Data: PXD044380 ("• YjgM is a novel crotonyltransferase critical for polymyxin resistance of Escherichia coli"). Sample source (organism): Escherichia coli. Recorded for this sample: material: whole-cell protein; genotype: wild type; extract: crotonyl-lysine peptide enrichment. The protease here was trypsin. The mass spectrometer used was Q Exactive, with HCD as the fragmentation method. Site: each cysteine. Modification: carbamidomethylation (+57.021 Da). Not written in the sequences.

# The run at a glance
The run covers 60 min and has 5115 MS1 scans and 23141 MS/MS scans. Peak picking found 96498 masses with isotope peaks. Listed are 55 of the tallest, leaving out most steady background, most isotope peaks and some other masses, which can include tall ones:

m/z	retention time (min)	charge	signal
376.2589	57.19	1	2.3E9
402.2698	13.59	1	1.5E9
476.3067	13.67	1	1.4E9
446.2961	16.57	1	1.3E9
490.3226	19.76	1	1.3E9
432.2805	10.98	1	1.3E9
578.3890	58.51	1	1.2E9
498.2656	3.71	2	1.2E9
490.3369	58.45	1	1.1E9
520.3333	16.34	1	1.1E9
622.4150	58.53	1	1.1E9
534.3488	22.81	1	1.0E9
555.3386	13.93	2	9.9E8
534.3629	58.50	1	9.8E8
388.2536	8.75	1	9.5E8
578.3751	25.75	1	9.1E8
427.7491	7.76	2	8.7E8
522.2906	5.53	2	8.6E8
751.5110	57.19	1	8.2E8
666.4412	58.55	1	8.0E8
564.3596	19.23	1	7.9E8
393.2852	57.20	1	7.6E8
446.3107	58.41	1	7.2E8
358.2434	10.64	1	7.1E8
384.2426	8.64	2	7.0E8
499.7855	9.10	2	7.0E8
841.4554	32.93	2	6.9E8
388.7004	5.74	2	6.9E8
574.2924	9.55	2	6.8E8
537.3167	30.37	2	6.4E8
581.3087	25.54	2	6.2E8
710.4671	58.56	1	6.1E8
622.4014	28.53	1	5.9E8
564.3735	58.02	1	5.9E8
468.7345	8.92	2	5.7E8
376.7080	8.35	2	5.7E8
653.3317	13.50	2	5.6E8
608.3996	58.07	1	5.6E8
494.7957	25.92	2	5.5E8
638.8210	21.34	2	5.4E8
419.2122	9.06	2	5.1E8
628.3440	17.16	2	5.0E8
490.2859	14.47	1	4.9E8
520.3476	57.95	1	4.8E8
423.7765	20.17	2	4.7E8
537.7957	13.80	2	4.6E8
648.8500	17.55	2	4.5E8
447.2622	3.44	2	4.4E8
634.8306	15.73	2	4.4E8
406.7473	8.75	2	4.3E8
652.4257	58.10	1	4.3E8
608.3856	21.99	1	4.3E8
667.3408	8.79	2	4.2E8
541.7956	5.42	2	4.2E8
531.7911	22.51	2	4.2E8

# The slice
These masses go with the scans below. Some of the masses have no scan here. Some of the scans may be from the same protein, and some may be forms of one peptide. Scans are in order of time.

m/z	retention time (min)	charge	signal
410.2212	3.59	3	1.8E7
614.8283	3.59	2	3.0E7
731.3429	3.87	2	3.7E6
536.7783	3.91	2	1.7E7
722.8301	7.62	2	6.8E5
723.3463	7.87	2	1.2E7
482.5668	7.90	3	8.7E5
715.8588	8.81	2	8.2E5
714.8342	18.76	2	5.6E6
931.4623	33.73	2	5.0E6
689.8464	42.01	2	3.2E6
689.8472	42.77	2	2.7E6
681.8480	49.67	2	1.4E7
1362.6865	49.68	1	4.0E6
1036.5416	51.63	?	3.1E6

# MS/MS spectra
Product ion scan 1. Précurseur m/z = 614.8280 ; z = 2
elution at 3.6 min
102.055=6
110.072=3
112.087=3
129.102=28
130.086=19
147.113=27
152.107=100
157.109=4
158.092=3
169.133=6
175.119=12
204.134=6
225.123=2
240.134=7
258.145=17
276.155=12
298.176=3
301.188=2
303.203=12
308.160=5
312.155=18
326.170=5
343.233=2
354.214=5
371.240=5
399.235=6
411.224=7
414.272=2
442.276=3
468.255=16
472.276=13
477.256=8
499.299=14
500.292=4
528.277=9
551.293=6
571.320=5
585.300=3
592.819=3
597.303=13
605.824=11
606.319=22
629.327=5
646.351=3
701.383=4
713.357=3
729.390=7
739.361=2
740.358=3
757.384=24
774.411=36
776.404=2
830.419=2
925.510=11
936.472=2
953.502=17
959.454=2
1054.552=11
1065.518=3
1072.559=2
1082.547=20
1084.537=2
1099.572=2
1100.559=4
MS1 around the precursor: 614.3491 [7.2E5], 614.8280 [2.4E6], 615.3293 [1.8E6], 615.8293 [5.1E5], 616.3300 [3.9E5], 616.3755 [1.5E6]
Peak labels:
mz,ion
147.113,y1 +K
276.155,y2 +E
472.276,y3 +K[+68.0262]
701.383,y5 +TQ
830.419,y6 +E
1072.559,y8 +IE
399.235,b3 +RIE
528.277,b4 +E
629.327,b5 +T
757.384,b6 +Q
953.502,b7 +K[+68.0262]
477.256,b7 2+
1082.547,b8 +E
129.102,y1-H2O
130.086,y1-NH3
258.145,y2-H2O
740.358,b6-NH3
936.472,b7-NH3
468.255,b7-H2O 2+
1065.518,b8-NH3
371.240,a3
729.390,a6
925.510,a7
1054.552,a8
605.824,parent-H2O 2+
606.319,parent-NH3 2+
298.176,internal-K[+68.0262]E-CO
308.160,internal-K[+68.0262]E-H2O
326.170,internal-K[+68.0262]E
102.055,Imm-E
112.087,Imm-R-NH3
Matches:
1. RIEETQK[+68.0262]EK, probability 99%

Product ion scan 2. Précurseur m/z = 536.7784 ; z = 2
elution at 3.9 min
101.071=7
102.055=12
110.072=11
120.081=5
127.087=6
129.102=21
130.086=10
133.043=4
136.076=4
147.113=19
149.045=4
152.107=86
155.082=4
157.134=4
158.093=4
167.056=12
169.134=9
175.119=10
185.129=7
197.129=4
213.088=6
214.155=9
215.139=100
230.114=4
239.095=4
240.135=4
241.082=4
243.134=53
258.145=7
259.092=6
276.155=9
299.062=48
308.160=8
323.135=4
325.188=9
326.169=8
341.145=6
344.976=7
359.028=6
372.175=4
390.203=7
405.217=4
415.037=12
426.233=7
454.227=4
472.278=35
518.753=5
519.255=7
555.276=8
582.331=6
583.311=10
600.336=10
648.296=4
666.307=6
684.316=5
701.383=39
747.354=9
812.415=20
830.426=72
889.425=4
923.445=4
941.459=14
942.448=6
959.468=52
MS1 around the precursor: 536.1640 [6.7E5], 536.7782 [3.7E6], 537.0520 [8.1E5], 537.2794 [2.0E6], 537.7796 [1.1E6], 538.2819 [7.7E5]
Compared with scan 1, the neutral mass is about 156.10 Da lighter. The peaks in common include scan 1's y1, y2, y3, y5 and y6. Shifted by that mass: scan 1's b3 to 243.134 (b2 here), b4 to 372.175 (b3 here).
Peak labels:
mz,ion
147.113,y1 +K
276.155,y2 +E
472.278,y3 +K[+68.0262]
600.336,y4 +Q
701.383,y5 +T
830.426,y6 +E
959.468,y7 +E
243.134,b2 +IE
372.175,b3 +E
129.102,y1-H2O
130.086,y1-NH3
258.145,y2-H2O
582.331,y4-H2O
583.311,y4-NH3
812.415,y6-H2O
941.459,y7-H2O
942.448,y7-NH3
390.203,b6-H2O 2+
215.139,a2
230.114,internal-TQ
241.082,internal-EE-H2O
259.092,internal-EE
308.160,internal-K[+68.0262]E-H2O
325.188,internal-QK[+68.0262]
326.169,internal-K[+68.0262]E
426.233,internal-TQK[+68.0262]
454.227,internal-QK[+68.0262]E
555.276,internal-ETQK[+68.0262]
101.071,Imm-Q
102.055,Imm-E
Matches:
1. IEETQK[+68.0262]EK, probability 99%

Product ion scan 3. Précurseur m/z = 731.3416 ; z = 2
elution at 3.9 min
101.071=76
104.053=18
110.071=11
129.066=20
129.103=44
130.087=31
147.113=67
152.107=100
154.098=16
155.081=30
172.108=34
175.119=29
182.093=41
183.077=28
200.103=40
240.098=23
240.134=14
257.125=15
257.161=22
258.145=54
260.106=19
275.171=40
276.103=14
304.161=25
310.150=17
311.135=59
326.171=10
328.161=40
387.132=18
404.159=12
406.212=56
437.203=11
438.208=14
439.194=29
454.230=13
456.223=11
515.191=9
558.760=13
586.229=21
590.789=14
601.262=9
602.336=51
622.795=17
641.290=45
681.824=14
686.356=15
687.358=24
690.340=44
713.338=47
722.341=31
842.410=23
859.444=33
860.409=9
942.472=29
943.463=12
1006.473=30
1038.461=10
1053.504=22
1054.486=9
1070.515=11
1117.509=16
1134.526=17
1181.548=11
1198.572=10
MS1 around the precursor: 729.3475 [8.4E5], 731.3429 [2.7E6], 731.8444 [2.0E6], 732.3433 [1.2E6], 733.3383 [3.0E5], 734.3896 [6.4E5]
Peak labels:
mz,ion
147.113,y1 +K
275.171,y2 +Q
406.212,y3 +M
602.336,y4 +K[+68.0262]
859.444,y6 +QE
1006.473,y7 +M[+15.9949]
1134.526,y8 +Q
200.103,b2 +QA
328.161,b3 +Q
456.223,b4 +Q
129.103,y1-H2O
130.087,y1-NH3
257.161,y2-H2O
258.145,y2-NH3
842.410,y6-NH3
942.472,y7-CH4SO
1117.509,y8-NH3
558.760,y8-H2O 2+
622.795,y9-H2O 2+
182.093,b2-H2O
183.077,b2-NH3
310.150,b3-H2O
311.135,b3-NH3
438.208,b4-H2O
439.194,b4-NH3
586.229,b5-NH3
1038.461,b8-H2O
101.071,a1
172.108,a2
722.341,parent-H2O 2+
257.125,internal-QQ
260.106,internal-MQ
276.103,internal-QM[+15.9949]
326.171,internal-EK[+68.0262]
404.159,internal-QQM[+15.9949]
454.230,internal-QEK[+68.0262]
601.262,internal-M[+15.9949]QEK[+68.0262]
104.053,Imm-M
Matches:
1. QAQQM[+15.9949]QEK[+68.0262]MQK, probability 99%

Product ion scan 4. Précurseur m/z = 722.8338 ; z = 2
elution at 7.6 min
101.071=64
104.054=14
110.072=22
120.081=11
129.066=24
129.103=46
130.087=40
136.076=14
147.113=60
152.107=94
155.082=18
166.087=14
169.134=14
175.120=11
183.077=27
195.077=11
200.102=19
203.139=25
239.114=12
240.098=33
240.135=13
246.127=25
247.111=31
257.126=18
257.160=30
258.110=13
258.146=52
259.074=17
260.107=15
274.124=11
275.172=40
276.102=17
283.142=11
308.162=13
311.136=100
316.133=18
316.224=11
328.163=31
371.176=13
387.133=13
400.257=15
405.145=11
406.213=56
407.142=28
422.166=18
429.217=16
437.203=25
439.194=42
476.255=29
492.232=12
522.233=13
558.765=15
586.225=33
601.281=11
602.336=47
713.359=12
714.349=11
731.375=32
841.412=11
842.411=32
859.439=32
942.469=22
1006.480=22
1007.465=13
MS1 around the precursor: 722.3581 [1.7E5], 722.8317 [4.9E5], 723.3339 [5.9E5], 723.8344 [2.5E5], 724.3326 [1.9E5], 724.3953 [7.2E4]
Against scan 3, the neutral mass is about 17.02 Da lighter. Recurring here: that scan's y1, y2, y3, y4, y6 and y7.
Peak labels:
mz,ion
147.113,y1 +K
275.172,y2 +Q
406.213,y3 +M
602.336,y4 +K[+68.0262]
731.375,y5 +E
859.439,y6 +Q
1006.480,y7 +M[+15.9949]
183.077,b2 +[-17.0265]-QA
311.136,b3 +Q
439.194,b4 +Q
586.225,b5 +M[+15.9949]
129.103,y1-H2O
130.087,y1-NH3
257.160,y2-H2O
258.146,y2-NH3
714.349,y5-NH3
842.411,y6-NH3
942.469,y7-CH4SO
558.765,y8-H2O 2+
422.166,b4-NH3
522.233,b5-CH4SO
155.082,a2
283.142,a3
200.102,internal-AQ
240.098,internal-QE-H2O
257.126,internal-QQ
258.110,internal-QE
260.107,internal-MQ
276.102,internal-QM[+15.9949]
328.163,internal-AQQ
387.133,internal-M[+15.9949]QE-H2O
405.145,internal-M[+15.9949]QE
101.071,Imm-Q
104.054,Imm-M
Matches:
1. [-17.0265]-QAQQM[+15.9949]QEK[+68.0262]MQK, probability 99%

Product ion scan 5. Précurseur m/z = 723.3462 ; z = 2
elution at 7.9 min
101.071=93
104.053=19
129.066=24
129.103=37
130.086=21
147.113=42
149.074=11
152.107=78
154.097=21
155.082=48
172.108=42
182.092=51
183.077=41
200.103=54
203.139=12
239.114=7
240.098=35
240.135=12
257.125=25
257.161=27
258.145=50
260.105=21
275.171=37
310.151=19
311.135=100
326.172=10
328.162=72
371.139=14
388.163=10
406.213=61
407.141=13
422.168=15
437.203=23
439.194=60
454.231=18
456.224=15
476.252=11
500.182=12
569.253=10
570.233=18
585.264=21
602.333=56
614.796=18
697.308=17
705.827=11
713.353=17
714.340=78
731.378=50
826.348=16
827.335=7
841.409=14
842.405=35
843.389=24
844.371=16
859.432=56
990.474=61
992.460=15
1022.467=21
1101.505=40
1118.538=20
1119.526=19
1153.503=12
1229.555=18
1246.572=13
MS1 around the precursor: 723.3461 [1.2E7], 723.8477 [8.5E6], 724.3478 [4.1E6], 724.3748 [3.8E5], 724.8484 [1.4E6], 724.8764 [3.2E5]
Relative to scan 3, the neutral mass is about 15.99 Da lighter. The peaks in common include scan 3's b2, b3, b4, y1, y2, y3, y4 and y6. Shifted by that mass: that scan's y7 to 990.474, y8 to 1118.538.
Peak labels:
mz,ion
147.113,y1 +K
275.171,y2 +Q
406.213,y3 +M
602.333,y4 +K[+68.0262]
731.378,y5 +E
859.432,y6 +Q
990.474,y7 +M
1118.538,y8 +Q
200.103,b2 +QA
328.162,b3 +Q
456.224,b4 +Q
844.371,b7 +MQE
129.103,y1-H2O
130.086,y1-NH3
257.161,y2-H2O
258.145,y2-NH3
842.405,y6-NH3
1101.505,y8-NH3
1229.555,y9-NH3
614.796,y9-H2O 2+
182.092,b2-H2O
183.077,b2-NH3
310.151,b3-H2O
311.135,b3-NH3
439.194,b4-NH3
569.253,b5-H2O
570.233,b5-NH3
697.308,b6-H2O
826.348,b7-H2O
827.335,b7-NH3
1022.467,b8-H2O
1153.503,b9-H2O
101.071,a1
172.108,a2
714.340,parent-H2O 2+
257.125,internal-QQ
260.105,internal-QM
326.172,internal-EK[+68.0262]
388.163,internal-QQM
454.231,internal-QEK[+68.0262]
104.053,Imm-M
Matches:
1. QAQQMQEK[+68.0262]MQK, probability 99%

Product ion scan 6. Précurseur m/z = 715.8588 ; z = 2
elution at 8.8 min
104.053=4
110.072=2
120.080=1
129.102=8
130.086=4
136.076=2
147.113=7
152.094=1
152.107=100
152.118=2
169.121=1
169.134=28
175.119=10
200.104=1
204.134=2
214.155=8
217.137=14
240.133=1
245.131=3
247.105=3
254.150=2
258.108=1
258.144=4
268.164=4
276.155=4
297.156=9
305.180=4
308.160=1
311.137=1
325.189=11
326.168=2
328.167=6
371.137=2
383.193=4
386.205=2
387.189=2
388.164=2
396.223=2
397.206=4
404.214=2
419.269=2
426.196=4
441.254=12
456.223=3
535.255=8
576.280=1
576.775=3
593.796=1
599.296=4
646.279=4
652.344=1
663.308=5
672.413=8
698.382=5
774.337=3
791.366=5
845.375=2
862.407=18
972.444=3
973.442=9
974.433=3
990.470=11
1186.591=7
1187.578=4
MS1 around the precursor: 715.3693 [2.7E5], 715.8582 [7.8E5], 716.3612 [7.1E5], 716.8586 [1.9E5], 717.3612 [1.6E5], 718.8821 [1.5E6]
Peak labels:
mz,ion
147.113,y1 +K
276.155,y2 +E
404.214,y3 +Q
535.255,y4 +M
663.308,y5 +Q
791.366,y6 +Q
862.407,y7 +A
990.470,y8 +Q
1186.591,y9 +K[+68.0262]
593.796,y9 2+
245.131,b2 +LM
441.254,b3 +K[+68.0262]
129.102,y1-H2O
130.086,y1-NH3
258.144,y2-H2O
386.205,y3-H2O
387.189,y3-NH3
646.279,y5-NH3
774.337,y6-NH3
845.375,y7-NH3
972.444,y8-H2O
973.442,y8-NH3
217.137,a2
388.164,internal-QQM
396.223,internal-K[+68.0262]QA
456.223,internal-QAQQ
104.053,Imm-M
Matches:
1. LMK[+68.0262]QAQQMQEK, probability 90%

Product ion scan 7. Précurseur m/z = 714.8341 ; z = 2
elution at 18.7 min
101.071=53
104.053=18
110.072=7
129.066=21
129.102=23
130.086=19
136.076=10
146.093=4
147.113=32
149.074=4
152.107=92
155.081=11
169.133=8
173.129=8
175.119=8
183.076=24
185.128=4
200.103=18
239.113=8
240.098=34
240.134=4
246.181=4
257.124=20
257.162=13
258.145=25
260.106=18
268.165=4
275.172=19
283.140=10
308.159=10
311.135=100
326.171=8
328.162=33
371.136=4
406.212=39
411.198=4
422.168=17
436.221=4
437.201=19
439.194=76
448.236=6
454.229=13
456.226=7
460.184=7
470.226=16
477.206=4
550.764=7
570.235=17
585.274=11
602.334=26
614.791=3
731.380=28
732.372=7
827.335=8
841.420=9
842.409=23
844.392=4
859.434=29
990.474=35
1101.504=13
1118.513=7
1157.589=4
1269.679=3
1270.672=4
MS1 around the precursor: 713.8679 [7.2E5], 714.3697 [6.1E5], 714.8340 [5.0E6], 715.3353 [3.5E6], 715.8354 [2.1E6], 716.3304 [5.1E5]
Against scan 4, this peptide measures about 16.00 Da lighter. Recurring here: scan 4's b3, b4, y1, y2, y3, y4, y5 and y6. Shifted by that mass: that scan's b5 to 570.235, y7 to 990.474.
Peak labels:
mz,ion
147.113,y1 +K
275.172,y2 +Q
406.212,y3 +M
602.334,y4 +K[+68.0262]
731.380,y5 +E
859.434,y6 +Q
990.474,y7 +M
183.076,b2 +[-17.0265]-QA
311.135,b3 +Q
439.194,b4 +Q
570.235,b5 +M
827.335,b7 +QE
129.102,y1-H2O
130.086,y1-NH3
257.162,y2-H2O
258.145,y2-NH3
841.420,y6-H2O
842.409,y6-NH3
1101.504,y8-NH3
550.764,y8-H2O 2+
614.791,y9-H2O 2+
422.168,b4-NH3
155.081,a2
283.140,a3
411.198,a4
200.103,internal-AQ
257.124,internal-QQ
260.106,internal-QM
308.159,internal-EK[+68.0262]-H2O
326.171,internal-EK[+68.0262]
328.162,internal-AQQ
436.221,internal-QEK[+68.0262]-H2O
454.229,internal-QEK[+68.0262]
456.226,internal-K[+68.0262]MQ
585.274,internal-MQEK[+68.0262]
101.071,Imm-Q
104.053,Imm-M
Matches:
1. [-17.0265]-QAQQMQEK[+68.0262]MQK, probability 99%

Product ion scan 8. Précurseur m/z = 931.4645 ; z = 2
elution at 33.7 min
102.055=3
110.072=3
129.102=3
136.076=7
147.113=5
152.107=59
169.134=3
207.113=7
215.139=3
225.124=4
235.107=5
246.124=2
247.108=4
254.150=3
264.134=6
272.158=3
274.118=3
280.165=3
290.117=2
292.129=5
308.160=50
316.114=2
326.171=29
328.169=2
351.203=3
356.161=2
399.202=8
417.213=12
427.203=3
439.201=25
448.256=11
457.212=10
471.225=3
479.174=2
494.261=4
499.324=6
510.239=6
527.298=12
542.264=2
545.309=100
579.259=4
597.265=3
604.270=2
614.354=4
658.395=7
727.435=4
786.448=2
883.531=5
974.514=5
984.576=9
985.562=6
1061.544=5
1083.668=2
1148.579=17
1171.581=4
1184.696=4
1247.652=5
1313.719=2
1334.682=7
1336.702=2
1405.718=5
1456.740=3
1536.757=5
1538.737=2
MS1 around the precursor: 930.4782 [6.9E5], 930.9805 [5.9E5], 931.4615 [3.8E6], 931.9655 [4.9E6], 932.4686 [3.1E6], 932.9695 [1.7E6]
Peak labels:
mz,ion
147.113,y1 +K
351.203,y3 +GF
448.256,y4 +P
545.309,y5 +P
658.395,y6 +L
786.448,y7 +Q
974.514,y9 +GM
1061.544,y10 +S
1148.579,y11 +S
1247.652,y12 +V
1334.682,y13 +S
1405.718,y14 +A
1536.757,y15 +M
326.171,b2 +EK[+68.0262]
457.212,b3 +M
129.102,y1-H2O
308.160,b2-H2O
439.201,b3-H2O
510.239,b4-H2O
597.265,b5-H2O
102.055,a1
290.117,internal-MAS
328.169,internal-K[+68.0262]M
399.202,internal-PPGF
Matches:
1. EK[+68.0262]MASVSSGMQLPPGFK, probability 99%

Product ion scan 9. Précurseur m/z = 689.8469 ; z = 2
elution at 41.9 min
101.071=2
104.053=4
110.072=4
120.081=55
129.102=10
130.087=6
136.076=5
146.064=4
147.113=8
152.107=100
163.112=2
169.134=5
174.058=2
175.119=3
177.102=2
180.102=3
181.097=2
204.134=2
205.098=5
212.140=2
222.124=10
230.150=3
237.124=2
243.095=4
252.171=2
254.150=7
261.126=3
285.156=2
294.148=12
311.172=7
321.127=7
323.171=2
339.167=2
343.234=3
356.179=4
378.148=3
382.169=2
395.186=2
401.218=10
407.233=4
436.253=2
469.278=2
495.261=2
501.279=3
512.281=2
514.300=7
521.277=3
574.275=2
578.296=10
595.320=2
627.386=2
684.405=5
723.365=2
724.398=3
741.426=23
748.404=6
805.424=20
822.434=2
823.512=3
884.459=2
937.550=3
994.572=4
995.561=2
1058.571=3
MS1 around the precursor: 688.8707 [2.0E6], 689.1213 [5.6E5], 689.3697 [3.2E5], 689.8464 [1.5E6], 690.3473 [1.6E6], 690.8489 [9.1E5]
Peak labels:
mz,ion
147.113,y1 +K
294.148,y2 +M[+15.9949]
407.233,y3 +L
521.277,y4 +N
578.296,y5 +G
748.404,y7 +GL
805.424,y8 +G
501.279,y9 2+ +K[+68.0262]
1058.571,y10 +G
174.058,b1 +[+42.0106]-M
321.127,b2 +F
378.148,b3 +G
574.275,b4 +K[+68.0262]
129.102,y1-H2O
130.087,y1-NH3
230.150,y2-CH4SO
343.234,y3-CH4SO
514.300,y5-CH4SO
627.386,y6-CH4SO
684.405,y7-CH4SO
741.426,y8-CH4SO
937.550,y9-CH4SO
469.278,y9-CH4SO 2+
994.572,y10-CH4SO
146.064,a1
285.156,internal-LGN
311.172,internal-GK[+68.0262]G
401.218,internal-FGK[+68.0262]
104.053,Imm-M
120.081,Imm-F
Matches:
1. [+42.0106]-MFGK[+68.0262]GGLGNLM[+15.9949]K, probability 99%

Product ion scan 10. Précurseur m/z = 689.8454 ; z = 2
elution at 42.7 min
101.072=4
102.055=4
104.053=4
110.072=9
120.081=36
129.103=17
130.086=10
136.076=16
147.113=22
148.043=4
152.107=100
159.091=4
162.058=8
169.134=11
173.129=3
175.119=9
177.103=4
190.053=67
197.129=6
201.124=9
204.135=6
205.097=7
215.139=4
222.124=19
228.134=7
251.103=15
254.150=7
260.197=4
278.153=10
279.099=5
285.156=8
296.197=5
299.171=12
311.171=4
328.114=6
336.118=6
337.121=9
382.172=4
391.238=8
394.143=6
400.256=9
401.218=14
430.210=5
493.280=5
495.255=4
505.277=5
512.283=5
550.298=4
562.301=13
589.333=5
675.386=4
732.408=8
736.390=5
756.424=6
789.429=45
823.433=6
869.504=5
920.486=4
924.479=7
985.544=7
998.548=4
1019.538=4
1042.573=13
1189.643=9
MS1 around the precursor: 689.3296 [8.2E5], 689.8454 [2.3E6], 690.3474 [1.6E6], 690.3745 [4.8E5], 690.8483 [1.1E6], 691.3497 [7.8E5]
Peak labels:
mz,ion
147.113,y1 +K
278.153,y2 +M
391.238,y3 +L
505.277,y4 +N
562.301,y5 +G
675.386,y6 +L
732.408,y7 +G
789.429,y8 +G
985.544,y9 +K[+68.0262]
493.280,y9 2+
1042.573,y10 +G
1189.643,y11 +F
190.053,b1 +[+42.0106]-M[+15.9949]
337.121,b2 +F
394.143,b3 +G
129.103,y1-H2O
130.086,y1-NH3
162.058,a1
177.103,internal-FG-CO
205.097,internal-FG
228.134,internal-NL
254.150,internal-GK[+68.0262]
285.156,internal-LGN
311.171,internal-GK[+68.0262]G
401.218,internal-FGK[+68.0262]
104.053,Imm-M
120.081,Imm-F
Matches:
1. [+42.0106]-M[+15.9949]FGK[+68.0262]GGLGNLMK, probability 99%
Looks chimeric with: DYGVGSDVYSVTSFTELAR, 3+, precursor 689.33. Ions: y1 175.119, b2 279.099, b3 336.118, y5 589.333, y7 823.433, y8 924.479

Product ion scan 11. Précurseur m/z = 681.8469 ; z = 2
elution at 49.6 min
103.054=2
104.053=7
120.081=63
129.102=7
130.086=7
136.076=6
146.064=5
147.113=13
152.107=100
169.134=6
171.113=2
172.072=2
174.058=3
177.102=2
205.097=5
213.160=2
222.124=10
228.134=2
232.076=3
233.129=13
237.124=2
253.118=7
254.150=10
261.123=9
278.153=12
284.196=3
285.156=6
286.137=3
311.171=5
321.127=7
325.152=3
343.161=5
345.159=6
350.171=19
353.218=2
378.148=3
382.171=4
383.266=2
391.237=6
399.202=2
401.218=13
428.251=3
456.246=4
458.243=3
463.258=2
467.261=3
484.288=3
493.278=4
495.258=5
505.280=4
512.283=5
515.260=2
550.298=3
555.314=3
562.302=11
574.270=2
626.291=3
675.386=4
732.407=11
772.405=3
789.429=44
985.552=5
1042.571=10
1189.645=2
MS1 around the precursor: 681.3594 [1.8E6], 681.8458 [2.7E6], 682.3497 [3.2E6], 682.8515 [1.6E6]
Compared with scan 10, this peptide measures about 16.00 Da lighter. Recurring here: that scan's y5, y6, y7, y8, y9, y9 2+, y10 and y11. Moved by the same mass: scan 10's b1 to 174.058, b2 to 321.127, b3 to 378.148.
Peak labels:
mz,ion
147.113,y1 +K
278.153,y2 +M
391.237,y3 +L
505.280,y4 +N
562.302,y5 +G
675.386,y6 +L
732.407,y7 +G
789.429,y8 +G
985.552,y9 +K[+68.0262]
493.278,y9 2+
1042.571,y10 +G
1189.645,y11 +F
174.058,b1 +[+42.0106]-M
321.127,b2 +F
378.148,b3 +G
574.270,b4 +K[+68.0262]
129.102,y1-H2O
130.086,y1-NH3
261.123,y2-NH3
772.405,y8-NH3
146.064,a1
171.113,internal-GL
172.072,internal-GN
177.102,internal-FG-CO
205.097,internal-FG
228.134,internal-NL
254.150,internal-GK[+68.0262]
285.156,internal-LGN
311.171,internal-GK[+68.0262]G
401.218,internal-FGK[+68.0262]
458.243,internal-FGK[+68.0262]G
104.053,Imm-M
120.081,Imm-F
Matches:
1. [+42.0106]-MFGK[+68.0262]GGLGNLMK, probability 99%
Looks chimeric with: GDLGLVIACLPYA, 2+, precursor 681.36. Ions: y2 253.118, b3 286.137, b4 343.161, y3 350.171, b5 456.246, y4 463.258, b6 555.314

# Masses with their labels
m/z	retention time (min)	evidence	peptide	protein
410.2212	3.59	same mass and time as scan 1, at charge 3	RIEETQK[+68.0262]EK	ybaB
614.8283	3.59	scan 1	RIEETQK[+68.0262]EK	ybaB
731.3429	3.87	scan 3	QAQQM[+15.9949]QEK[+68.0262]MQK	ybaB
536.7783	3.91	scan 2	IEETQK[+68.0262]EK	ybaB
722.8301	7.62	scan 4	[-17.0265]-QAQQM[+15.9949]QEK[+68.0262]MQK	ybaB
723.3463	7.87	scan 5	QAQQMQEK[+68.0262]MQK	ybaB
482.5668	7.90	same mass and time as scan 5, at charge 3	QAQQMQEK[+68.0262]MQK	ybaB
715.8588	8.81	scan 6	LMK[+68.0262]QAQQMQEK	ybaB
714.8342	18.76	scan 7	[-17.0265]-QAQQMQEK[+68.0262]MQK	ybaB
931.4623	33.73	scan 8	EK[+68.0262]MASVSSGMQLPPGFK	ybaB
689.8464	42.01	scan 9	[+42.0106]-MFGK[+68.0262]GGLGNLM[+15.9949]K	ybaB
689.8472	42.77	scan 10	[+42.0106]-M[+15.9949]FGK[+68.0262]GGLGNLMK	ybaB
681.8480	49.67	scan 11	[+42.0106]-MFGK[+68.0262]GGLGNLMK	ybaB
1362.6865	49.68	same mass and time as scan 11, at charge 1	[+42.0106]-MFGK[+68.0262]GGLGNLMK	ybaB
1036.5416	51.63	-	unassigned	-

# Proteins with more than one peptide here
- Scans 1, 2, 3, 4, 5, 6, 7, 8, 9, 10 and 11: 6 peptides of Nucleoid-associated protein YbaB (ybaB, P0A8B7). These scans cover residues 1-23 and 83-106 of its 109 residues.